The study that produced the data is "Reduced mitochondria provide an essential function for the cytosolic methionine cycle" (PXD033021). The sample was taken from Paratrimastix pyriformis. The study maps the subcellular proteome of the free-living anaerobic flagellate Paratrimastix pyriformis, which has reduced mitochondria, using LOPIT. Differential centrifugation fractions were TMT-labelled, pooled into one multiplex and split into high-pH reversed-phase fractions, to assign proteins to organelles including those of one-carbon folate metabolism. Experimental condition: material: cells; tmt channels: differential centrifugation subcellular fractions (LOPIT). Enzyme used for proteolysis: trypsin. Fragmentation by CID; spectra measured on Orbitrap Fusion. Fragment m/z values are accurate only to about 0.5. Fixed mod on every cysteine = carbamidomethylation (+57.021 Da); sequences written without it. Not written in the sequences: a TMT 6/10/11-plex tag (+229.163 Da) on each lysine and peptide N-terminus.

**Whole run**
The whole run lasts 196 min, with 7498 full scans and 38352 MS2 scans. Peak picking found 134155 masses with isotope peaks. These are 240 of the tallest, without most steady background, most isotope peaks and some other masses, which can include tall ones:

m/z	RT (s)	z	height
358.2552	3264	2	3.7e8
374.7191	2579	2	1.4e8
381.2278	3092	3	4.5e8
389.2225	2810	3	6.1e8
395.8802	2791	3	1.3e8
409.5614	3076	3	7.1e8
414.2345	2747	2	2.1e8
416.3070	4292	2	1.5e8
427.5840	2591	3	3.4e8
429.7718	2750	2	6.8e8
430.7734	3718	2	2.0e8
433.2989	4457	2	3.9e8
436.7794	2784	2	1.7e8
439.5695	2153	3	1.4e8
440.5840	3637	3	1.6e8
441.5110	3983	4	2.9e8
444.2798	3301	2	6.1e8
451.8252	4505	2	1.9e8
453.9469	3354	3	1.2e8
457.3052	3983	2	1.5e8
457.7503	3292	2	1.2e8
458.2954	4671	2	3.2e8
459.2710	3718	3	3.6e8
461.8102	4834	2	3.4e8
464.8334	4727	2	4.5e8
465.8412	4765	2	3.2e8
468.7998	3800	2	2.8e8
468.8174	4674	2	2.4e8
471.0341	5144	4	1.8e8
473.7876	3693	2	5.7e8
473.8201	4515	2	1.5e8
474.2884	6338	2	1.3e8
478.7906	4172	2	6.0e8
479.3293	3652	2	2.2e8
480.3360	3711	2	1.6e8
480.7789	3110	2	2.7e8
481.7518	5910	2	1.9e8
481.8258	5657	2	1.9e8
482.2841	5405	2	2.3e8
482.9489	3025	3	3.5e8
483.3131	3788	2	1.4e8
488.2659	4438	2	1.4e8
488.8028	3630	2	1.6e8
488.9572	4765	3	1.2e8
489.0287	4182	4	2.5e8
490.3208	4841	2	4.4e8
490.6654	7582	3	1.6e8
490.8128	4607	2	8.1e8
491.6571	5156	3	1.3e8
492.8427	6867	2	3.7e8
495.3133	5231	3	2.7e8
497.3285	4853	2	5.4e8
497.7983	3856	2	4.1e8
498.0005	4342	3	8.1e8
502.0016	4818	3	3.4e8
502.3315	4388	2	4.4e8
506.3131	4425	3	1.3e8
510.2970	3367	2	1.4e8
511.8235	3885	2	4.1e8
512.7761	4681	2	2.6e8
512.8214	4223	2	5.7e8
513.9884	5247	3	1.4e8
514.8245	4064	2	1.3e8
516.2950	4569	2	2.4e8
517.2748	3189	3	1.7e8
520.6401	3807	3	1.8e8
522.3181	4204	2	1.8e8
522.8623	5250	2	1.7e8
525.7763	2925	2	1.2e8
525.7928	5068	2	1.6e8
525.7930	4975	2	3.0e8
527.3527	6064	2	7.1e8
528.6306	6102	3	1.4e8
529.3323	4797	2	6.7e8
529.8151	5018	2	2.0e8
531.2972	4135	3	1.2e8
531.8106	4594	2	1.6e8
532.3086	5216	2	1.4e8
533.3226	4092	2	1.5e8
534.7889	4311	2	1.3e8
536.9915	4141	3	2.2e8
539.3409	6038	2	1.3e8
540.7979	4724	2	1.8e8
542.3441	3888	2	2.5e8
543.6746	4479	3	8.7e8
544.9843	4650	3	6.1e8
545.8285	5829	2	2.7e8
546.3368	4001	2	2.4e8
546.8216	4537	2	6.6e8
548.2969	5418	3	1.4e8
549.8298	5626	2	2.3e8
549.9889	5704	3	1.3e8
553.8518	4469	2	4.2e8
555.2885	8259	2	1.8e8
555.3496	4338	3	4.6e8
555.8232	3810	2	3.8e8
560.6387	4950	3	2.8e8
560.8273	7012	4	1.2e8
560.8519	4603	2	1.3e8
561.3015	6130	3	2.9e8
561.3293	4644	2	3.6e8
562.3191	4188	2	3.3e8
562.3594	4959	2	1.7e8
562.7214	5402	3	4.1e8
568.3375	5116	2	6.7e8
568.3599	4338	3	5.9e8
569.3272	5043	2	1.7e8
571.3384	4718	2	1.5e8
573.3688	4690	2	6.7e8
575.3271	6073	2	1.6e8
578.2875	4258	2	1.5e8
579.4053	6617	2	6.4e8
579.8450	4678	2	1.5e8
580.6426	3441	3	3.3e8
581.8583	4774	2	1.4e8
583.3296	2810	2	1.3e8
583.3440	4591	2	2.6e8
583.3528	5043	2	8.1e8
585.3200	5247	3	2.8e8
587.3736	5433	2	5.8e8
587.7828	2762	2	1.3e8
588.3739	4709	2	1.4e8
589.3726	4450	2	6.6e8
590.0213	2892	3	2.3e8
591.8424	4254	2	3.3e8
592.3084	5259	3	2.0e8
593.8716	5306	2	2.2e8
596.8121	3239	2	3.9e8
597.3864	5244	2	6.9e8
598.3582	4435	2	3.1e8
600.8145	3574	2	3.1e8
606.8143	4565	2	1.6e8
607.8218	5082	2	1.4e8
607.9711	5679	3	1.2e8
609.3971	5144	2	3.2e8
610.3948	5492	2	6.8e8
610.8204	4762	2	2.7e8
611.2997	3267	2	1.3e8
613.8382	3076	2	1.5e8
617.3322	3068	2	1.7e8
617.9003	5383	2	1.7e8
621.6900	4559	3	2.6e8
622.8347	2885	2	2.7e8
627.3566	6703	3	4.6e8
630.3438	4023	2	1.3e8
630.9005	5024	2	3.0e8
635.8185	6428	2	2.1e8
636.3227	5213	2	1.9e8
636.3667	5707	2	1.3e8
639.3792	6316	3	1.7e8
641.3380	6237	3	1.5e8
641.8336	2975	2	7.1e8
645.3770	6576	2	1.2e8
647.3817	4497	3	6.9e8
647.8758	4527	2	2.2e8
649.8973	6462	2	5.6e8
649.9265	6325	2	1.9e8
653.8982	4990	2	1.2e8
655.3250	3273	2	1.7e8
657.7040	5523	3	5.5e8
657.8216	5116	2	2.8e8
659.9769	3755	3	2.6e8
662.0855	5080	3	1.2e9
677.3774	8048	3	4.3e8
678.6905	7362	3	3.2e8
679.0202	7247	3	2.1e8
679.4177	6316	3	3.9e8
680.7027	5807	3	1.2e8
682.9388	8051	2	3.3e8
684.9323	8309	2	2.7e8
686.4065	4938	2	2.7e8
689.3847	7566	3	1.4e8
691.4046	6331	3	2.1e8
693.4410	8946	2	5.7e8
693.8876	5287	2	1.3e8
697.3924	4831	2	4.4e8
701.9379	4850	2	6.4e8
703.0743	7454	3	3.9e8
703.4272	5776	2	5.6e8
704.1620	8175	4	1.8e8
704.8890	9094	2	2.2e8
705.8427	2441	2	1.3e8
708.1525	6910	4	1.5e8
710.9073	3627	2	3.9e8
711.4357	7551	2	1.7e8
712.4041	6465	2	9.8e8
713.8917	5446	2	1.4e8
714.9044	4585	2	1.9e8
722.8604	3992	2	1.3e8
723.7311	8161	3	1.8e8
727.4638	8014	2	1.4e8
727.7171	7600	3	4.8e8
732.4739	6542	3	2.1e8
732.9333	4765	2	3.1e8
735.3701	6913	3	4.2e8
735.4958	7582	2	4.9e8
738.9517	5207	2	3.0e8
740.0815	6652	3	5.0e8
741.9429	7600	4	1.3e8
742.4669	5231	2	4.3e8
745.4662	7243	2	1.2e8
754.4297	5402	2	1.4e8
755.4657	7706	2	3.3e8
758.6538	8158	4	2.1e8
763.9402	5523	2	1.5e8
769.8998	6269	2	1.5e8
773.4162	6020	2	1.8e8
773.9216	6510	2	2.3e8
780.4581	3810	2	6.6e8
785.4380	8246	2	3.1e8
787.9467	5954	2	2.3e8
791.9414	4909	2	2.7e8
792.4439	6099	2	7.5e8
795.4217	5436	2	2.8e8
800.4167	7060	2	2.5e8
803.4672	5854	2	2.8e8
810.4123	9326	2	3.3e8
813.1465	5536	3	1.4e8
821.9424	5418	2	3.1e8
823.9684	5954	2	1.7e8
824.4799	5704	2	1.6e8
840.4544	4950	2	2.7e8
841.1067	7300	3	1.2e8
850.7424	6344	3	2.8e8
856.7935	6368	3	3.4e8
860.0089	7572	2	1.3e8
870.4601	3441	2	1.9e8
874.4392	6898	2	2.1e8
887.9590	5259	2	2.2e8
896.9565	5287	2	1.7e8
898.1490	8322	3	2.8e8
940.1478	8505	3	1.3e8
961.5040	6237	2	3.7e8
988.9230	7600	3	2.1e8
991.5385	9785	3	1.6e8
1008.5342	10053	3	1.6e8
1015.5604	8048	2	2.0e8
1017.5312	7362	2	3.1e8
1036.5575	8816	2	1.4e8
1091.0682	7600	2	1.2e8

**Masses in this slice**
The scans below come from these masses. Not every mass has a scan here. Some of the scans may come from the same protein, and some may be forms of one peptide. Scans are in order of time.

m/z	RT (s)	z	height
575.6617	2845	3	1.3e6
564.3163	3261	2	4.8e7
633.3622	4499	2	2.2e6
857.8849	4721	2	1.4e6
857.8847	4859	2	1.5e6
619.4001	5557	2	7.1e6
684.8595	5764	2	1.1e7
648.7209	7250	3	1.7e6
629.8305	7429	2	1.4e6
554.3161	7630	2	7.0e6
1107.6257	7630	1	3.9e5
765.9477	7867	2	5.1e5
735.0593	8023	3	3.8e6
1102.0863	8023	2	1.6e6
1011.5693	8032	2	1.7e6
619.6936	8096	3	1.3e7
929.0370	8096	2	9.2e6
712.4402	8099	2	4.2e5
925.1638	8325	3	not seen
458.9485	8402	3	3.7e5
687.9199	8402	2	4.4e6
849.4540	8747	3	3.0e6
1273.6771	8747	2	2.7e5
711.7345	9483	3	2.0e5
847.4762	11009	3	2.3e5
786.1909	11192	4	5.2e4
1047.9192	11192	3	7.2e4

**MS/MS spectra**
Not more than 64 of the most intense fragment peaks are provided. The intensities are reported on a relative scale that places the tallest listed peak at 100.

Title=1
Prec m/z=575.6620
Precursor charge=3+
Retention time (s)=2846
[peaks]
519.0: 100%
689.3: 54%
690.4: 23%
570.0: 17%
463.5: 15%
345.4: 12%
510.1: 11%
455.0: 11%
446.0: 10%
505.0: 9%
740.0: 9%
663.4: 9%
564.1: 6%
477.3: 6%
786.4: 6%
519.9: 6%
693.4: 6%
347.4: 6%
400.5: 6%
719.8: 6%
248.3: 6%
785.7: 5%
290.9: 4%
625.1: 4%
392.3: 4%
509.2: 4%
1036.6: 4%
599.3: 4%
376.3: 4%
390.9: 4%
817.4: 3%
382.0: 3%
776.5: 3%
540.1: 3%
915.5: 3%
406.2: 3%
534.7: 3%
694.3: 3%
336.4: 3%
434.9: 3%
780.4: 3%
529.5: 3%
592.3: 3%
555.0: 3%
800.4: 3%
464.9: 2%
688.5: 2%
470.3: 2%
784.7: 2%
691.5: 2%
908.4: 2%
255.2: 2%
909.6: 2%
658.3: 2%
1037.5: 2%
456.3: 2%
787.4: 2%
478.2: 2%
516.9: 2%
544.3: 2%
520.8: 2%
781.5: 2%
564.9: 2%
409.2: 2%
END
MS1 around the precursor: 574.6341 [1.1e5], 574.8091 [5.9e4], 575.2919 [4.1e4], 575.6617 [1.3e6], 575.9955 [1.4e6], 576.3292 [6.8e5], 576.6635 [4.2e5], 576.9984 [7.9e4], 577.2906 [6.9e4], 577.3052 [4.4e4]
Interpretation: AAHALSQQPDTK
How sure: almost certain, 99%
Runners-up: none
Protein: T-complex protein 1 subunit alpha (PAPYR_5916, A0ABQ8UGI0)
Assigned peaks: y4++ = 345.4 | y1+ = 376.3 | b6++ = 390.9 | b7-H2O++ or y10-H2O+++ = 446.0 | b7++ = 455.0 | y2+ = 477.3 | y2+ 13C = 478.2 | b3+ = 509.2 | b8++ = 519.0 | prec-H2O+++ = 570.0 | y3+ = 592.3 | y4+ = 689.3 | y4+ 13C = 690.4 | b5+ = 693.4 | b5+ 13C = 694.3 | b6+ = 780.4 | y5+ = 817.4 | b7+ = 908.4 | b8+ = 1036.6 | b8+ 13C = 1037.5

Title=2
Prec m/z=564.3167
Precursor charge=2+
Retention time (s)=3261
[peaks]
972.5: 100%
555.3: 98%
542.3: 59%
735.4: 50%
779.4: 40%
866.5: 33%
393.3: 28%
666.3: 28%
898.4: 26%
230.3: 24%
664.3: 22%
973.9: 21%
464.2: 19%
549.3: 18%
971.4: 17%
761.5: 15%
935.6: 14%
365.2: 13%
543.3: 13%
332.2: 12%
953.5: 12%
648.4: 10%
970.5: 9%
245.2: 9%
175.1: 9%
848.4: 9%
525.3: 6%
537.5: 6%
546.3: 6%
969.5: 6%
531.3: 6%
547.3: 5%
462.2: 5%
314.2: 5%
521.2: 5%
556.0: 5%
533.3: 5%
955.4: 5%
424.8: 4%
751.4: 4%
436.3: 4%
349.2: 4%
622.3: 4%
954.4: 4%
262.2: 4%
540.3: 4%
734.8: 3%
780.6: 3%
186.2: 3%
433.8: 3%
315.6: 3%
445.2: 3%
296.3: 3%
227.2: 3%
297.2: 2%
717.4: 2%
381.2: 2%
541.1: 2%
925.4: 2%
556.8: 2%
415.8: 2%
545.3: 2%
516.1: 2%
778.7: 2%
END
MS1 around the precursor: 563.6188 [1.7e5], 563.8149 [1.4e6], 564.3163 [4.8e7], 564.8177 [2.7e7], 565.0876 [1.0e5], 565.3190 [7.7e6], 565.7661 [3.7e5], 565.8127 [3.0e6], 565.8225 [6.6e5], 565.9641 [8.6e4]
Interpretation: YATTLSSR
How sure: almost certain, 99%
Runners-up: none
Protein: T-complex protein 1 subunit alpha (PAPYR_5916, A0ABQ8UGI0)
Assigned peaks: y1+ = 175.1 | y2-NH3+ = 245.2 | y2+ = 262.2 | y3-NH3+ = 332.2 | y3+ = 349.2 | a1+ = 365.2 | b1+ = 393.3 | a2+ = 436.3 | y4-NH3+ = 445.2 | b2+ = 464.2 | y5-H2O+ = 545.3 | y5-NH3+ = 546.3 | prec-H2O++ = 555.3 | b4-H2O+ = 648.4 | y6+ = 664.3 | b4+ = 666.3 | y7-H2O+ = 717.4 | y7+ = 735.4 | b5-H2O+ = 761.5 | b5+ = 779.4 | b5+ 13C = 780.6 | b6-H2O+ = 848.4 | b6+ = 866.5 | b7-H2O+ = 935.6 | b7+ = 953.5 | b7+ 13C = 954.4

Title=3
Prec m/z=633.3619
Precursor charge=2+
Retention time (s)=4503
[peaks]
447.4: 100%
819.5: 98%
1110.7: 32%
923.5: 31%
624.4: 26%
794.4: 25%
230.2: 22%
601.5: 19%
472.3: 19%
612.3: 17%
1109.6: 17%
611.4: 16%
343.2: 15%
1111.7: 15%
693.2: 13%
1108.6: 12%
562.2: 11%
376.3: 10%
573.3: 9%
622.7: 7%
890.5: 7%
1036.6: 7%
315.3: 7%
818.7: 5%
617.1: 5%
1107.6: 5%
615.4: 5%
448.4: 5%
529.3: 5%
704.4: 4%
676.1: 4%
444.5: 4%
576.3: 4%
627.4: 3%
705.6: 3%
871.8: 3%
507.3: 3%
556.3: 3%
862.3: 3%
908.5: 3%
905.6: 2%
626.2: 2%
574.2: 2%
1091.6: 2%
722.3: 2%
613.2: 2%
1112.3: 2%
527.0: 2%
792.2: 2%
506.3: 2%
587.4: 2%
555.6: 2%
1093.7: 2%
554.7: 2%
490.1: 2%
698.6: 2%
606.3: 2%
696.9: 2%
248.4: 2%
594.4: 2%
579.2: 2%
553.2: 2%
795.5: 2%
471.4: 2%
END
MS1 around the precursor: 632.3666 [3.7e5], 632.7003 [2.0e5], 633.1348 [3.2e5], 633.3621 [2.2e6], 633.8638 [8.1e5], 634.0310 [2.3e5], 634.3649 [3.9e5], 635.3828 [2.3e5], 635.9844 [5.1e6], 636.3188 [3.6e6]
Interpretation: IETMDAK
How sure: almost certain, 99%
Runners-up: none
Protein: 97 kDa heat shock protein (PAPYR_1497, A0ABQ8UTH8)
Assigned peaks: a1+ = 315.3 | b1+ = 343.2 | y1+ = 376.3 | y2+ = 447.4 | y2+ 13C = 448.4 | b2+ = 472.3 | y3+ = 562.2 | b3+ = 573.3 | b3+ 13C = 574.2 | prec-H2O++ = 624.4 | y4+ = 693.2 | b4+ = 704.4 | y5+ = 794.4 | y5+ 13C = 795.5 | b5+ = 819.5 | b6+ = 890.5 | y6-H2O+ = 905.6 | y6+ = 923.5

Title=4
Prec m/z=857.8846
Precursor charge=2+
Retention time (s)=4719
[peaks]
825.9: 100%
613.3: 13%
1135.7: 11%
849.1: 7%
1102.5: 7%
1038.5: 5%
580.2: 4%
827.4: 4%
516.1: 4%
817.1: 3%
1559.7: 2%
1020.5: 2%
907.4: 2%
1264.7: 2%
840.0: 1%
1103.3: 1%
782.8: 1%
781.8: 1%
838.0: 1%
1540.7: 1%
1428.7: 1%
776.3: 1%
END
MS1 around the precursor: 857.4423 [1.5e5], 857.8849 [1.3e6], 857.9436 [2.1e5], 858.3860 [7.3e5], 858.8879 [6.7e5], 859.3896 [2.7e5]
Interpretation: GPNDYMLDEM[Oxidation]ER
How sure: almost certain, 99%
Runners-up: none
Protein: T-complex protein 1 subunit alpha (PAPYR_5916, A0ABQ8UGI0)
Assigned peaks: y4+ = 580.2 | b4+ = 613.3 | prec-H2O++ = 849.1 | b6+ = 907.4 | b7+ = 1020.5 | y8+ = 1102.5 | y8+ 13C = 1103.3 | b8+ = 1135.7 | b11+ = 1540.7

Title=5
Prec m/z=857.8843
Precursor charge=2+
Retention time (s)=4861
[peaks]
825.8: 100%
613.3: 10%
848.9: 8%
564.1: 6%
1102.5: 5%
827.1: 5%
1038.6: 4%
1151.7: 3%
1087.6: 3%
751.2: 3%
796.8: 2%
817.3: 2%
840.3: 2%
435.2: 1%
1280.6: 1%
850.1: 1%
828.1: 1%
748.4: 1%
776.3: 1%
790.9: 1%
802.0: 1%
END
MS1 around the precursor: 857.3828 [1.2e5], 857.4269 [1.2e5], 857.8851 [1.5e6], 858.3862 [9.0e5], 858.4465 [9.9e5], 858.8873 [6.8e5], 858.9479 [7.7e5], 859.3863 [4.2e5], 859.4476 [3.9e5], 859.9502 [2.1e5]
Interpretation: GPNDYM[Oxidation]LDEMER
How sure: highly likely, 90%
Runners-up: none
Protein: T-complex protein 1 subunit alpha (PAPYR_5916, A0ABQ8UGI0)
Assigned peaks: y3+ = 435.2 | y4+ = 564.1 | b4+ = 613.3 | prec-H2O++ = 848.9 | y8+ = 1102.5 | b8+ = 1151.7 | b9+ = 1280.6

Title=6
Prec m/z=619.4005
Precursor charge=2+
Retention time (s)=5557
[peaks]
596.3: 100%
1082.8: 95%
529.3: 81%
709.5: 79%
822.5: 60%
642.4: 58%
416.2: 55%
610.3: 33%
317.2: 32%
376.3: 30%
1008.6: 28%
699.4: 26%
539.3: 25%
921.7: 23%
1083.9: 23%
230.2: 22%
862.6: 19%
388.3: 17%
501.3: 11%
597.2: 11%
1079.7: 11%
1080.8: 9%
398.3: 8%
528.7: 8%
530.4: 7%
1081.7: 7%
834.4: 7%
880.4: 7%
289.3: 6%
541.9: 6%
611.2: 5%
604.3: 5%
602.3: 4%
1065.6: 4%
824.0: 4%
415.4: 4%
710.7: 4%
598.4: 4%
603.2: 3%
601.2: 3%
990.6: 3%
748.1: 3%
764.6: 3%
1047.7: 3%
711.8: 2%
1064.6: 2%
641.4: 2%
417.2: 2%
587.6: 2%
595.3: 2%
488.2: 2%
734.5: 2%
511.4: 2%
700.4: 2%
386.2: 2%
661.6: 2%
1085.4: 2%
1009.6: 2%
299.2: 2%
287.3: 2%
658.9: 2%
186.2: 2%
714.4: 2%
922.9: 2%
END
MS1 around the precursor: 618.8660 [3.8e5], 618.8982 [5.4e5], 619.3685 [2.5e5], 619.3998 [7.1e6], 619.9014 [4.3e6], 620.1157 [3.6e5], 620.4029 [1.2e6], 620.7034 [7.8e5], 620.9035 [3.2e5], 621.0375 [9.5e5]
Interpretation: SVILGYK
How sure: almost certain, 99%
Runners-up: none
Protein: T-complex protein 1 subunit alpha (PAPYR_5916, A0ABQ8UGI0)
Assigned peaks: a1+ = 289.3 | b1+ = 317.2 | y1+ = 376.3 | a2+ = 388.3 | b2-H2O+ = 398.3 | b2+ = 416.2 | b2+ 13C = 417.2 | a3+ = 501.3 | b3-H2O+ = 511.4 | b3+ = 529.3 | b3+ 13C = 530.4 | y2+ = 539.3 | y3+ = 596.3 | y3+ 13C = 597.2 | prec-H2O++ = 610.3 | b4+ = 642.4 | b5+ = 699.4 | b5+ 13C = 700.4 | y4+ = 709.5 | y5+ = 822.5 | b6+ = 862.6 | y6+ = 921.7

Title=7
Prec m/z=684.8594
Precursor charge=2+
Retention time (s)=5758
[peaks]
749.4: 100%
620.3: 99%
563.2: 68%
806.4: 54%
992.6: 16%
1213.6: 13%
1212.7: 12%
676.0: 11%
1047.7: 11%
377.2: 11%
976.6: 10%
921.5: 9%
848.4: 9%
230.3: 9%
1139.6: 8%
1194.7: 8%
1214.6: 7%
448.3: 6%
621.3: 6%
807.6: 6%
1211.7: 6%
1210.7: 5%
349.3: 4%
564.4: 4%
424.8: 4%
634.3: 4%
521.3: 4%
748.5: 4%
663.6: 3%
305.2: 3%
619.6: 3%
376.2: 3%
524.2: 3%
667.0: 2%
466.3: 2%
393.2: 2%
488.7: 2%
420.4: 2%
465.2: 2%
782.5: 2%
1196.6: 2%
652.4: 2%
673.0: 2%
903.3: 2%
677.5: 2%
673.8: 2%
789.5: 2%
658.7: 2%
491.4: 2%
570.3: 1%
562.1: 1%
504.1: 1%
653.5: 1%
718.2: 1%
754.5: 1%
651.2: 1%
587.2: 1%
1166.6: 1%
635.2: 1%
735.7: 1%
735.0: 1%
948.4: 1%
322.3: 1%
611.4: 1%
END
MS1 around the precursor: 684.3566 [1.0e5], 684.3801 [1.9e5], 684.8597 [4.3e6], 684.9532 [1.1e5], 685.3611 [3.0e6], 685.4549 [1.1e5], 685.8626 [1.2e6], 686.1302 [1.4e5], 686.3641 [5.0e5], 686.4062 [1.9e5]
Interpretation: FADADVQAFR
How sure: almost certain, 99%
Runners-up: none
Protein: 97 kDa heat shock protein (PAPYR_1497, A0ABQ8UTH8)
Assigned peaks: y2-NH3+ = 305.2 | a1+ = 349.3 | y3-NH3+ = 376.2 | b1+ = 377.2 | y3+ = 393.2 | b2+ = 448.3 | y4+ = 521.3 | b3+ = 563.2 | y5+ = 620.3 | y5+ 13C = 621.3 | b4+ = 634.3 | b4+ 13C = 635.2 | prec-H2O++ = 676.0 | b5+ = 749.4 | y7+ = 806.4 | b6+ = 848.4 | y8+ = 921.5 | b7+ = 976.6 | y9+ = 992.6 | b8+ = 1047.7 | b9+ = 1194.7

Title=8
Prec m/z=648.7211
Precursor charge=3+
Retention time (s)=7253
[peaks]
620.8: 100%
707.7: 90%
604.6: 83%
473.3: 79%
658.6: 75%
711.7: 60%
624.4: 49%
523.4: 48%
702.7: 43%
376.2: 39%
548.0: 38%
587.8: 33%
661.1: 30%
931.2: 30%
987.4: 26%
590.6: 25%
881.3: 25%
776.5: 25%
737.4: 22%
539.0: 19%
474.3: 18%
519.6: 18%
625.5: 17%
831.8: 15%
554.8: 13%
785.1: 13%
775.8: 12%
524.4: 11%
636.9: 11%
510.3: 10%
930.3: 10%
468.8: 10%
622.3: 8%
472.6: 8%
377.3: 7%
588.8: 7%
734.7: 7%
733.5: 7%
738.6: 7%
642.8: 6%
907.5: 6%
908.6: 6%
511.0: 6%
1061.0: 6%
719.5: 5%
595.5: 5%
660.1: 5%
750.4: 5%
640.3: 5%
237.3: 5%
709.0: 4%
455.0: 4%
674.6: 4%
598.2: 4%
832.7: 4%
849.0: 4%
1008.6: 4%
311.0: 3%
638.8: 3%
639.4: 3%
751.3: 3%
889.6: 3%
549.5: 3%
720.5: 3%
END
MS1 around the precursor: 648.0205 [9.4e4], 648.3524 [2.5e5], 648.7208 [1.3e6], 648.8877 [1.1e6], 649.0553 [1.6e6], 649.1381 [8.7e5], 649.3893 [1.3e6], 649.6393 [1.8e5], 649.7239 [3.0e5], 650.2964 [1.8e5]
Interpretation: GHVVQWTGLLTFK
How sure: almost certain, 99%
Runners-up: none
Protein: T-complex protein 1 subunit alpha (PAPYR_5916, A0ABQ8UGI0)
Assigned peaks: y1+ = 376.2 | y1+ 13C = 377.3 | b6++ = 468.8 | b7-H2O++ = 510.3 | b7++ = 519.6 | y2+ or b3+ = 523.4 | b8-H2O++ = 539.0 | b8++ = 548.0 | b9++ = 604.6 | b4+ = 622.3 | y3+ = 624.4 | y3+ 13C = 625.5 | b10++ = 661.1 | y10++ or b11++ = 711.7 | y4-H2O+ = 719.5 | y4+ = 737.4 | y4+ 13C = 738.6 | b5+ = 750.4 | b12++ = 785.1 | y6-H2O+ = 889.6 | y6+ = 907.5 | y7+ = 1008.6

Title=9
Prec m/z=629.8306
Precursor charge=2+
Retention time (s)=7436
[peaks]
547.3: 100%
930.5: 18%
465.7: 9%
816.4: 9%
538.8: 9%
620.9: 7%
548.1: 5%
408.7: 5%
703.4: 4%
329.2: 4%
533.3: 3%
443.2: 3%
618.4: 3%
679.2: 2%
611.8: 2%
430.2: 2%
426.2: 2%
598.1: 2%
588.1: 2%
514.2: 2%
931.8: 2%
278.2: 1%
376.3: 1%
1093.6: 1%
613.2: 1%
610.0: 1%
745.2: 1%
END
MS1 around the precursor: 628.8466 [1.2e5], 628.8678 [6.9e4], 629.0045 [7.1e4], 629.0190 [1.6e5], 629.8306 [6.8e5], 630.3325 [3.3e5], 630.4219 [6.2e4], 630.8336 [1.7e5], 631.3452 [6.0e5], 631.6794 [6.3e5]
Interpretation: TVSADINYF
How sure: almost certain, 99%
Runners-up: none
Protein: T-complex protein 1 subunit alpha (PAPYR_5916, A0ABQ8UGI0)
Assigned peaks: y2+ = 329.2 | y3-NH3+ = 426.2 | b2+ = 430.2 | y3+ = 443.2 | prec-H2O++ = 620.9 | b5+ = 703.4 | b6+ = 816.4 | b7+ = 930.5 | b8+ = 1093.6

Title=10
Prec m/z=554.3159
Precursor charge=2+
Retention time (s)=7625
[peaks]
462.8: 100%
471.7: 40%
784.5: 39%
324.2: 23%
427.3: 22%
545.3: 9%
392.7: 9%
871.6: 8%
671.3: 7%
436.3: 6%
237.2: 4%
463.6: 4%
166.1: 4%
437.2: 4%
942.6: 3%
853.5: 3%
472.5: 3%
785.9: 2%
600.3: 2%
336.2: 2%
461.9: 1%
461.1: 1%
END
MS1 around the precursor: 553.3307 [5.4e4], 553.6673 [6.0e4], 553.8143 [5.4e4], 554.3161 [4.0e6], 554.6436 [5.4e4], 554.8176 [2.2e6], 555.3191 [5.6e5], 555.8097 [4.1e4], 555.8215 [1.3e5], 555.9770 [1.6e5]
Interpretation: EQLAISAF
How sure: almost certain, 99%
Runners-up: none
Protein: T-complex protein 1 subunit alpha (PAPYR_5916, A0ABQ8UGI0)
Assigned peaks: y1+ = 166.1 | y2+ = 237.2 | y3+ = 324.2 | prec-H2O++ = 545.3 | b3+ = 600.3 | b4+ = 671.3 | b5+ = 784.5 | b6-H2O+ = 853.5 | b6+ = 871.6 | b7+ = 942.6

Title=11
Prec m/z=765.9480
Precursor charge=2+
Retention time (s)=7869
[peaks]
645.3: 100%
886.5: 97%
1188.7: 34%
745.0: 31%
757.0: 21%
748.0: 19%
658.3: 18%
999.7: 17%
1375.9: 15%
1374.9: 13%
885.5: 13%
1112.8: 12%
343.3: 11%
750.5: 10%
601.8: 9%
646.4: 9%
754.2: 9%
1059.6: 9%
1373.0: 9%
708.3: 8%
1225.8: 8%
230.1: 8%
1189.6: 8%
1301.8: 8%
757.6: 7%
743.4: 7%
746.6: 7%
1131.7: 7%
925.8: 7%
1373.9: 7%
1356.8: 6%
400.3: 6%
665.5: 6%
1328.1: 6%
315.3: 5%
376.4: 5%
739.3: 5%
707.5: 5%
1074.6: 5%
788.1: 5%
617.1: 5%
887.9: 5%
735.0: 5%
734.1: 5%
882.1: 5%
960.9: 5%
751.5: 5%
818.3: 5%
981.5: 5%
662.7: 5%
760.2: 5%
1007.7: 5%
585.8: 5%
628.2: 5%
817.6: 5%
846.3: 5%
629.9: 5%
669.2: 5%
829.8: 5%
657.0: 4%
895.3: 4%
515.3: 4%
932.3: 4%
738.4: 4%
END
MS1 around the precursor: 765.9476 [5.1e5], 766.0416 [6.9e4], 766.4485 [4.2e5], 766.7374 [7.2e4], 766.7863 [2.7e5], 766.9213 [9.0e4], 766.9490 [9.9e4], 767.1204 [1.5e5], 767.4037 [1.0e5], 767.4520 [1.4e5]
Interpretation: IGGSNIDLLLMR
How sure: almost certain, 99%
Runners-up: none
Protein: 97 kDa heat shock protein (PAPYR_1497, A0ABQ8UTH8)
Assigned peaks: a1+ = 315.3 | b1+ = 343.3 | b2+ = 400.3 | y4-NH3+ = 515.3 | y5+ = 645.3 | y5+ 13C = 646.4 | b5+ = 658.3 | prec-H2O++ = 757.0 | b7+ = 886.5 | b8+ = 999.7 | y9+ = 1074.6 | b9+ = 1112.8 | y10+ = 1131.7 | y11+ = 1188.7 | y11+ 13C = 1189.6 | b10+ = 1225.8 | b11+ = 1356.8

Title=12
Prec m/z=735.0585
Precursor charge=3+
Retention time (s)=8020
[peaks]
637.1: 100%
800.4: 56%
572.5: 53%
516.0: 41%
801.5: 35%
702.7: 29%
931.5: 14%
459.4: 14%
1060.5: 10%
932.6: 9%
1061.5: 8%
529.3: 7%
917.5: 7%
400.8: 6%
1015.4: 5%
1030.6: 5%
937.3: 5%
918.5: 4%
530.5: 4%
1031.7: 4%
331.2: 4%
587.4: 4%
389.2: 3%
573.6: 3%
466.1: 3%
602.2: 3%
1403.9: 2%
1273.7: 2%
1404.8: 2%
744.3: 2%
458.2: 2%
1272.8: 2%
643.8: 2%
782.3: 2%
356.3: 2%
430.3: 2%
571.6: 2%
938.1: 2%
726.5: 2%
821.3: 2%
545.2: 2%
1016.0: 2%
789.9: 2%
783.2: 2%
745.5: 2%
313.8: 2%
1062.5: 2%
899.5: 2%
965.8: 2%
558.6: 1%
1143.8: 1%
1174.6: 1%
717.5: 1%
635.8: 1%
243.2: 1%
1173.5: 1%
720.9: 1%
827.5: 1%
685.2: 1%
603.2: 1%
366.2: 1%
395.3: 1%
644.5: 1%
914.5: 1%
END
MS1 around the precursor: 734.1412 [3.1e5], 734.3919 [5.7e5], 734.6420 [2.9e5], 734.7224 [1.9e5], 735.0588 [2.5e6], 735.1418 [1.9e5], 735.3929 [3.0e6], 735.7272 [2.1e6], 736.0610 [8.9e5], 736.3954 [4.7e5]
Interpretation: EVAPYQLIEMPTGDVGVR
How sure: almost certain, 99%
Runners-up: none
Protein: 97 kDa heat shock protein (PAPYR_1497, A0ABQ8UTH8)
Assigned peaks: y8++ = 400.8 | b2+ = 458.2 | b6++ = 459.4 | y9++ = 466.1 | b7++ = 516.0 | b3+ = 529.3 | b8++ = 572.5 | y11++ = 587.4 | y6+ = 602.2 | y6+ 13C = 603.2 | b9++ = 637.1 | y12++ = 643.8 | b10++ = 702.7 | y8+ = 800.4 | b6+ = 917.5 | b6+ 13C = 918.5 | y9+ = 931.5 | y9+ 13C = 932.6 | b15++ = 937.3 | b7+ = 1030.6 | b7+ 13C = 1031.7 | y10+ = 1060.5 | y10+ 13C = 1061.5 | b9+ = 1272.8 | b10+ = 1403.9 | b10+ 13C = 1404.8

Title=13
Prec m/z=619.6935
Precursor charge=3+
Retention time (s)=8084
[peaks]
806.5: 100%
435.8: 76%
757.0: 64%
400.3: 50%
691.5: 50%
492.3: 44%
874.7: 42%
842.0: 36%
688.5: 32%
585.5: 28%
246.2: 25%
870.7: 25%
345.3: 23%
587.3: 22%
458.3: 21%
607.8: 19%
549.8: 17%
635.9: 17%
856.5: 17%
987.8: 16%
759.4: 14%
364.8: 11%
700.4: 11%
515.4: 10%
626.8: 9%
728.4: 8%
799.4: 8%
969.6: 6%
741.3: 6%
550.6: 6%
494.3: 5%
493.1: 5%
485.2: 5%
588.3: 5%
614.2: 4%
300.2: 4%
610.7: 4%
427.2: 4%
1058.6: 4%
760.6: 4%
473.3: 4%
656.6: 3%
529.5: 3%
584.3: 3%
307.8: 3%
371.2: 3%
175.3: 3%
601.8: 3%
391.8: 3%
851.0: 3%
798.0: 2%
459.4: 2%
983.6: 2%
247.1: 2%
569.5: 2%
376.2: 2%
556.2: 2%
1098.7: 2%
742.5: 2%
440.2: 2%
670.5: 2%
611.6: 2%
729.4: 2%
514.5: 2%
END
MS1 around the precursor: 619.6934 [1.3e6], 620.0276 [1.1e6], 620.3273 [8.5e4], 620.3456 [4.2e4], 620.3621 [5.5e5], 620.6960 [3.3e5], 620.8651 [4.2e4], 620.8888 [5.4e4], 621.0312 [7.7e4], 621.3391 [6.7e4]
Interpretation: TLAVNAALDATELVAR
How sure: almost certain, 99%
Runners-up: none
Protein: T-complex protein 1 subunit alpha (PAPYR_5916, A0ABQ8UGI0)
Assigned peaks: y1+ = 175.3 | y2+ = 246.2 | y3+ = 345.3 | b5++ = 364.8 | b6++ = 400.3 | b7++ = 435.8 | y4+ = 458.3 | y4+ 13C = 459.4 | b8++ = 492.3 | y9++ = 494.3 | b3+ = 515.4 | b9++ = 549.8 | y5-H2O+ = 569.5 | b10++ = 585.5 | y5+ = 587.3 | y5+ 13C = 588.3 | b11-H2O++ = 626.8 | b11++ = 635.9 | y6+ = 688.5 | b12-H2O++ = 691.5 | b12++ or a5+ = 700.4 | b5+ = 728.4 | b5+ 13C = 729.4 | b13++ = 757.0 | y7+ = 759.4 | b6+ = 799.4 | b14++ = 806.5 | b15++ = 842.0 | y8-H2O+ = 856.5 | b7+ = 870.7 | y8+ = 874.7 | y9-H2O+ = 969.6 | b8+ = 983.6 | y9+ = 987.8 | y10+ = 1058.6 | b9+ = 1098.7

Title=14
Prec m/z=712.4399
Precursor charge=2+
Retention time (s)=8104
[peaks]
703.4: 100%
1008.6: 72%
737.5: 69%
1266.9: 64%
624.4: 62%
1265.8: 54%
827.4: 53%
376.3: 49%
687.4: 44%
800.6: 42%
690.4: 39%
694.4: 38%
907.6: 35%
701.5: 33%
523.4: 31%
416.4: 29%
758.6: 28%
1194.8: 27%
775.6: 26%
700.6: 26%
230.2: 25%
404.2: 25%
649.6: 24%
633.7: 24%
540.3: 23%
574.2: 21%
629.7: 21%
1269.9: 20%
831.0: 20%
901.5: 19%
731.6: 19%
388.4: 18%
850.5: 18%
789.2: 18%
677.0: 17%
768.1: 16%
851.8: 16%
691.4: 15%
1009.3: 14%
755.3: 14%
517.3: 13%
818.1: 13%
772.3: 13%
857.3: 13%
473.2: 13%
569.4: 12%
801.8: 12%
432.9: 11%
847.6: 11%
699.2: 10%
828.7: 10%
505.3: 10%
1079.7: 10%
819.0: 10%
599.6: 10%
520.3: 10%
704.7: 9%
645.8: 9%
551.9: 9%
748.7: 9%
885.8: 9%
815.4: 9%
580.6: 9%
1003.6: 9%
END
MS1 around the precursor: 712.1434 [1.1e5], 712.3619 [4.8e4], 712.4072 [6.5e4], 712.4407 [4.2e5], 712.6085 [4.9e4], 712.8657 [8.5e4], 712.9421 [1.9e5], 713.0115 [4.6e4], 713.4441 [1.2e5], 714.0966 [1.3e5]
Relative to scan 8, the neutral mass is about 520.28 Da lighter. The peaks in common include scan 8's y1+, y3+, y4+, y6+ and y7+.
Interpretation: WTGLLTFK
How sure: almost certain, 99%
Runners-up: none
Protein: T-complex protein 1 subunit alpha (PAPYR_5916, A0ABQ8UGI0)
Assigned peaks: y1+ = 376.3 | a1+ = 388.4 | b1+ = 416.4 | y2-H2O+ or y7++ = 505.3 | b2+ = 517.3 | y2+ = 523.4 | b3+ = 574.2 | y3+ = 624.4 | b4+ = 687.4 | prec-H2O++ = 703.4 | y4+ = 737.5 | b5+ = 800.6 | y5+ = 850.5 | b6+ = 901.5 | y6+ = 907.6 | y7+ = 1008.6

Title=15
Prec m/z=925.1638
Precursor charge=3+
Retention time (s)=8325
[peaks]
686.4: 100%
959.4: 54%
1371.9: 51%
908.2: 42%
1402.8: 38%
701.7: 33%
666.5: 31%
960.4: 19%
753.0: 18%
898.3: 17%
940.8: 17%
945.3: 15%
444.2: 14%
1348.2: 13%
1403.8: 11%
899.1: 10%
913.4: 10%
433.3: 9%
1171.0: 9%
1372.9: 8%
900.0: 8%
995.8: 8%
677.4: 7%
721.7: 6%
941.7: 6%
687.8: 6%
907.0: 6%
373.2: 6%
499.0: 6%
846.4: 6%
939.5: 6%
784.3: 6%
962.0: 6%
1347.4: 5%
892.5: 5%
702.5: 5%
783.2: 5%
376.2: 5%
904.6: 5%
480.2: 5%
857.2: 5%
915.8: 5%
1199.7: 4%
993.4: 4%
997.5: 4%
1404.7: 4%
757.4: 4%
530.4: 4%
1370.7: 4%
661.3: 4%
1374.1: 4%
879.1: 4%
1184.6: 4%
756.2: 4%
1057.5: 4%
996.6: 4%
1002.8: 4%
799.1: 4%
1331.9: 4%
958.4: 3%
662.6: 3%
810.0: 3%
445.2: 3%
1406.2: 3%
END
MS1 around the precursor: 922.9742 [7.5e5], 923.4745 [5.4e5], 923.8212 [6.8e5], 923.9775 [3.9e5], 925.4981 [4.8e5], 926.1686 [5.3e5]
Interpretation: MTAQNALPQFAPPALTCADIGK
How sure: highly likely, 90%
Runners-up: none
Protein: 97 kDa heat shock protein (PAPYR_1497, A0ABQ8UTH8)
Assigned peaks: y1+ = 376.2 | y2+ = 433.3 | b2-H2O+ = 444.2 | b2-H2O+ 13C = 445.2 | b10++ = 666.5 | y11++ = 686.4 | b11++ = 701.7 | b5-H2O+ = 757.4 | b13++ = 799.1 | b6+ = 846.4 | y6+ = 892.5 | y15-H2O++ = 899.1 | y15++ = 908.2 | b7+ = 959.4 | b7+ 13C = 960.4 | b20++ = 1171.0 | b9+ = 1184.6 | b21++ = 1199.7 | b10+ = 1331.9 | y11+ = 1371.9 | y11+ 13C = 1372.9 | b11+ = 1402.8 | b11+ 13C = 1403.8

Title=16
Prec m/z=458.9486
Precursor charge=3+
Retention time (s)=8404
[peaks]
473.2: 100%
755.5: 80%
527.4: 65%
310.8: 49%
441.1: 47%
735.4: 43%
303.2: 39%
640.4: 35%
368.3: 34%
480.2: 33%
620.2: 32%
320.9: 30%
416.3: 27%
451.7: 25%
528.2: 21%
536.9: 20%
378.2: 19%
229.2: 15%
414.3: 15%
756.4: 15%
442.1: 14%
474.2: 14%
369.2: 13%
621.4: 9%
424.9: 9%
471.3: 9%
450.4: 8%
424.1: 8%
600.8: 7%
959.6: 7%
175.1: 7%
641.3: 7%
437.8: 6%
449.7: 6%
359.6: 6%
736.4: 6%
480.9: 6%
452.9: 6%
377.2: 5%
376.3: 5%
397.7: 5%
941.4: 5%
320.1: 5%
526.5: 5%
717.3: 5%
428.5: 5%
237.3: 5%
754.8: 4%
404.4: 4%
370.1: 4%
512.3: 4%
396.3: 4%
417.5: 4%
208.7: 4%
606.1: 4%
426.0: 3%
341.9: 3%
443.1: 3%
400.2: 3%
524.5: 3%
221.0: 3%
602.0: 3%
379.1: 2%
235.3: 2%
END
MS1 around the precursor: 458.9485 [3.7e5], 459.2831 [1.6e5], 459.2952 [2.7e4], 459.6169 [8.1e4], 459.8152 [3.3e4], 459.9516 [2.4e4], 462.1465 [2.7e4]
Interpretation: IALLDFGLQR
How sure: almost certain, 99%
Runners-up: none
Protein: T-complex protein 1 subunit alpha (PAPYR_5916, A0ABQ8UGI0)
Assigned peaks: y1+ = 175.1 | y2+ = 303.2 | y5++ = 310.8 | y6++ = 368.3 | b5++ = 378.2 | b2-H2O+ = 396.3 | b2+ = 414.3 | y3+ = 416.3 | y7++ = 424.9 | b6++ = 451.7 | b7-H2O++ = 471.3 | y4+ = 473.2 | y4+ 13C = 474.2 | b7++ = 480.2 | b3+ = 527.4 | b3+ 13C = 528.2 | b8++ = 536.9 | y5+ = 620.2 | y5+ 13C = 621.4 | b4+ = 640.4 | b4+ 13C = 641.3 | y6+ = 735.4 | y6+ 13C = 736.4 | b5+ = 755.5 | b5+ 13C = 756.4 | b7+ = 959.6

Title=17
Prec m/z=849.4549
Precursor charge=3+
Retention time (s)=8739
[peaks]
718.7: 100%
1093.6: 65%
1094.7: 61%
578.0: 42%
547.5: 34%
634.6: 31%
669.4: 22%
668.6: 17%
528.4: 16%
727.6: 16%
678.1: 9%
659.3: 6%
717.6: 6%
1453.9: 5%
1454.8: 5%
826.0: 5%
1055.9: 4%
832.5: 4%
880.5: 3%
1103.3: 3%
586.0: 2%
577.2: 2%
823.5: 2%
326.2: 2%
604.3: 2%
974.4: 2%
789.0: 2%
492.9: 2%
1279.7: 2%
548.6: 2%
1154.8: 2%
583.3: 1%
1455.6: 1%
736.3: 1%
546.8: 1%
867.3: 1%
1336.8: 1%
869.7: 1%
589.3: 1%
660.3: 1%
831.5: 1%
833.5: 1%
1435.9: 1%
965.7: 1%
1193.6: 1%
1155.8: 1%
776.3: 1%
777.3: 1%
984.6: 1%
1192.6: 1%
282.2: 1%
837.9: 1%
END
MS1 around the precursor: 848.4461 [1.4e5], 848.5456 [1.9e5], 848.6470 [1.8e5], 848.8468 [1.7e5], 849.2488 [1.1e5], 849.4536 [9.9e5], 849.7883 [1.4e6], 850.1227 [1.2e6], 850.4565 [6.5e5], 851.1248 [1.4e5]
Interpretation: DVSQPLDAVISVPPYFTNAQR
How sure: almost certain, 99%
Runners-up: none
Protein: 97 kDa heat shock protein (PAPYR_1497, A0ABQ8UTH8)
Assigned peaks: b8++ = 528.4 | y9++ = 547.5 | b9++ = 578.0 | b10++ = 634.6 | b4+ = 659.3 | b4+ 13C = 660.3 | b11-H2O++ or b11-NH3++ = 669.4 | b11++ = 678.1 | b12-H2O++ = 718.7 | b12++ = 727.6 | y9+ = 1093.6 | y10+ = 1192.6 | y11+ = 1279.7 | b12+ = 1453.9 | b12+ 13C = 1454.8

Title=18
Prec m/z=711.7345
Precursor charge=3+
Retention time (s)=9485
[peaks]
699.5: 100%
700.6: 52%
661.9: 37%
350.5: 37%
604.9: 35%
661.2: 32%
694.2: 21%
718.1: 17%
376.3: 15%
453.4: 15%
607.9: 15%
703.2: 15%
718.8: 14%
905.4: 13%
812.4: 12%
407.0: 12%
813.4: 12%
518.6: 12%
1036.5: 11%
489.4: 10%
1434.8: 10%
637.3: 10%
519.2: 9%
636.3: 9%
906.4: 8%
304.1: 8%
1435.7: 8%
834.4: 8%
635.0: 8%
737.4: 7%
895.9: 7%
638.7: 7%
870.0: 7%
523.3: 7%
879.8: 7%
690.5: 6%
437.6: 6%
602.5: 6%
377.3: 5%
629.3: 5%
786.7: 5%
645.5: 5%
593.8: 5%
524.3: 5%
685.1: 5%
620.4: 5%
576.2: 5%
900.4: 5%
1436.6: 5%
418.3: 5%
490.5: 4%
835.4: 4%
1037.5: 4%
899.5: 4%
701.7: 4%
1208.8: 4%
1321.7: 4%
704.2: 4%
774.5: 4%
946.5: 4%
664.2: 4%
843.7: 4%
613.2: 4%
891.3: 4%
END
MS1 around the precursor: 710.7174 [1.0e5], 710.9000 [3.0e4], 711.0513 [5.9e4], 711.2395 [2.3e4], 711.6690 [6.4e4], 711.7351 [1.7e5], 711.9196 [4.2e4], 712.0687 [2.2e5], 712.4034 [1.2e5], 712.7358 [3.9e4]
Interpretation: unidentified

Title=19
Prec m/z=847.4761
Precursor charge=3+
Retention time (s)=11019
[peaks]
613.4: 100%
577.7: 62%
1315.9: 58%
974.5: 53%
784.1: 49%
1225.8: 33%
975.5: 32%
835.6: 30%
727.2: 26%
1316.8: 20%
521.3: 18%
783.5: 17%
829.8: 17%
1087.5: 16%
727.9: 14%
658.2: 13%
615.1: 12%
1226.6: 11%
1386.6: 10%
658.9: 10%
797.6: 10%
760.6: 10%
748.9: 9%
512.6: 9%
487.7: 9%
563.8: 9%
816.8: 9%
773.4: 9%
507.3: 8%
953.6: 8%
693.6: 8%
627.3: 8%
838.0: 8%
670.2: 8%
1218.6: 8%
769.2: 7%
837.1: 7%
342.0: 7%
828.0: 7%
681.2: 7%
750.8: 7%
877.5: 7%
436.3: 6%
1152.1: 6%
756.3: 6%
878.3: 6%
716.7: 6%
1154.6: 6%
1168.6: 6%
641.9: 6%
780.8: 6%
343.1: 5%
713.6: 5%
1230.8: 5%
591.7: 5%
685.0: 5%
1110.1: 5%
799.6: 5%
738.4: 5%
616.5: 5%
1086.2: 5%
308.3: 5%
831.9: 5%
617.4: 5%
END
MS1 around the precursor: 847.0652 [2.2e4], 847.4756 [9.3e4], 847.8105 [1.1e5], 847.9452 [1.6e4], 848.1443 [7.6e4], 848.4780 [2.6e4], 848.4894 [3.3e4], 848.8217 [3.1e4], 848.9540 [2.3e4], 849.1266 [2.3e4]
Interpretation: RQDLEGLIAPMLPELEALFR
How sure: almost certain, 99%
Runners-up: none
Protein: 97 kDa heat shock protein (PAPYR_1497, A0ABQ8UTH8)
Assigned peaks: b5++ = 436.3 | y8++ = 487.7 | b7++ = 521.3 | b8++ = 577.7 | b9++ = 613.4 | y11++ = 658.2 | y12-H2O++ = 685.0 | b11++ = 727.9 | b12++ = 784.1 | y15++ = 835.6 | y7+ = 877.5 | b15++ = 953.6 | y8+ = 974.5 | y8+ 13C = 975.5 | y9+ = 1087.5 | b18++ = 1110.1 | b8+ = 1154.6 | y10+ = 1218.6 | b9+ = 1225.8 | b9+ 13C = 1226.6 | y11+ = 1315.9 | y11+ 13C = 1316.8 | y12+ = 1386.6

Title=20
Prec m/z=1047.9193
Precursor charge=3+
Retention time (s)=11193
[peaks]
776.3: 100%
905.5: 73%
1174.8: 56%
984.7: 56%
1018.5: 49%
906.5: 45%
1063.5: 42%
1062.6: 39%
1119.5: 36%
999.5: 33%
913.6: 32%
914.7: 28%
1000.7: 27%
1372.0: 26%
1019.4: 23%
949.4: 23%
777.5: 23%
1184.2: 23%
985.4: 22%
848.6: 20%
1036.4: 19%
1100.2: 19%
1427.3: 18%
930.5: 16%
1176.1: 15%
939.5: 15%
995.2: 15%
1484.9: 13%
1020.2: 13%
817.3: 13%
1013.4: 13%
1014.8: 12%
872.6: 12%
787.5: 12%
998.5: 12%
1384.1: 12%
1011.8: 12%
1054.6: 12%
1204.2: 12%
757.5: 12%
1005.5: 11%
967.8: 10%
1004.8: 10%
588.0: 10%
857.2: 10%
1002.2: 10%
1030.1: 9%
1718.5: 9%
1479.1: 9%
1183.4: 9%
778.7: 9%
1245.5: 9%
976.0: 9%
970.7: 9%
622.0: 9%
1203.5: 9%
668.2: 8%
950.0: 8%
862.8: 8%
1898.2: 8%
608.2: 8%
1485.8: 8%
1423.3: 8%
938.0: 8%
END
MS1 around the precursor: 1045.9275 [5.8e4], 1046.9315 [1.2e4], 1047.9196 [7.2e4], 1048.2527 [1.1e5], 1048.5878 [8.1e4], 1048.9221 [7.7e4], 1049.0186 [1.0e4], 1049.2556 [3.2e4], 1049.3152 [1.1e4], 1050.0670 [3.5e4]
Interpretation: WSGLNLVTGDVINNLAAGVLEPAMTK
How sure: highly likely, 90%
Runners-up: none
Protein: T-complex protein 1 subunit alpha (PAPYR_5916, A0ABQ8UGI0)
Assigned peaks: y9++ = 588.0 | y3+ = 608.2 | y5+ = 776.3 | y5+ 13C = 777.5 | b5+ = 787.5 | b14++ = 857.2 | y6+ = 905.5 | y6+ 13C = 906.5 | b15++ = 913.6 | b16++ = 949.4 | b17++ = 984.7 | b7+ = 999.5 | b7+ 13C = 1000.7 | y7+ = 1018.5 | y7+ 13C = 1019.4 | b19++ = 1062.6 | b20++ = 1119.5 | y9+ or b21-H2O++ = 1174.8 | y10+ = 1245.5 | b25++ = 1384.1 | b12+ = 1484.9 | b12+ 13C = 1485.8

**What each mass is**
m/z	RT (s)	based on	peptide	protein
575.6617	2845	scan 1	AAHALSQQPDTK	T-complex protein 1 subunit alpha (A0ABQ8UGI0)
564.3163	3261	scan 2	YATTLSSR	T-complex protein 1 subunit alpha (A0ABQ8UGI0)
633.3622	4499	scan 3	IETMDAK	97 kDa heat shock protein (A0ABQ8UTH8)
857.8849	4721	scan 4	GPNDYMLDEM[Oxidation]ER	T-complex protein 1 subunit alpha (A0ABQ8UGI0)
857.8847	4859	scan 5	GPNDYM[Oxidation]LDEMER	T-complex protein 1 subunit alpha (A0ABQ8UGI0)
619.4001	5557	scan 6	SVILGYK	T-complex protein 1 subunit alpha (A0ABQ8UGI0)
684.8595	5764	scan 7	FADADVQAFR	97 kDa heat shock protein (A0ABQ8UTH8)
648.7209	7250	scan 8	GHVVQWTGLLTFK	T-complex protein 1 subunit alpha (A0ABQ8UGI0)
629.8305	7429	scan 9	TVSADINYF	T-complex protein 1 subunit alpha (A0ABQ8UGI0)
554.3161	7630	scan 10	EQLAISAF	T-complex protein 1 subunit alpha (A0ABQ8UGI0)
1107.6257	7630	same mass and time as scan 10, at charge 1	EQLAISAF	T-complex protein 1 subunit alpha (A0ABQ8UGI0)
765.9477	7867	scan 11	IGGSNIDLLLMR	97 kDa heat shock protein (A0ABQ8UTH8)
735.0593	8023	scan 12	EVAPYQLIEMPTGDVGVR	97 kDa heat shock protein (A0ABQ8UTH8)
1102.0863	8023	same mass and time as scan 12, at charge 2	EVAPYQLIEMPTGDVGVR	97 kDa heat shock protein (A0ABQ8UTH8)
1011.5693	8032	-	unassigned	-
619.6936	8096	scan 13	TLAVNAALDATELVAR	T-complex protein 1 subunit alpha (A0ABQ8UGI0)
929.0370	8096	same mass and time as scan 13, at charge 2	TLAVNAALDATELVAR	T-complex protein 1 subunit alpha (A0ABQ8UGI0)
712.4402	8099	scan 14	WTGLLTFK	T-complex protein 1 subunit alpha (A0ABQ8UGI0)
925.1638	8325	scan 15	MTAQNALPQFAPPALTCADIGK	97 kDa heat shock protein (A0ABQ8UTH8)
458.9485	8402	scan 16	IALLDFGLQR	T-complex protein 1 subunit alpha (A0ABQ8UGI0)
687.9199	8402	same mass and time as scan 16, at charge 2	IALLDFGLQR	T-complex protein 1 subunit alpha (A0ABQ8UGI0)
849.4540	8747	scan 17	DVSQPLDAVISVPPYFTNAQR	97 kDa heat shock protein (A0ABQ8UTH8)
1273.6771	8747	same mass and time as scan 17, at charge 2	DVSQPLDAVISVPPYFTNAQR	97 kDa heat shock protein (A0ABQ8UTH8)
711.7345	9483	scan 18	unassigned	-
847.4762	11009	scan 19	RQDLEGLIAPMLPELEALFR	97 kDa heat shock protein (A0ABQ8UTH8)
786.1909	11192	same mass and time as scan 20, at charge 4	WSGLNLVTGDVINNLAAGVLEPAMTK	T-complex protein 1 subunit alpha (A0ABQ8UGI0)
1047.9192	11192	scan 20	WSGLNLVTGDVINNLAAGVLEPAMTK	T-complex protein 1 subunit alpha (A0ABQ8UGI0)

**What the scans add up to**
- Scans 1, 2, 4, 5, 6, 8, 9, 10, 13, 14, 16 and 20: 11 peptides of T-complex protein 1 subunit alpha (PAPYR_5916, A0ABQ8UGI0). These scans cover residues 50-62, 501-507, 545-553, 621-630, 767-778, 814-829, 839-854, 857-868 and 874-899 of its 933 residues.
- Scans 3, 7, 11, 12, 15, 17 and 19: 7 peptides of 97 kDa heat shock protein (PAPYR_1497, A0ABQ8UTH8). These scans cover residues 86-113, 149-169, 244-255, 315-334, 705-711 and 841-862 of its 964 residues.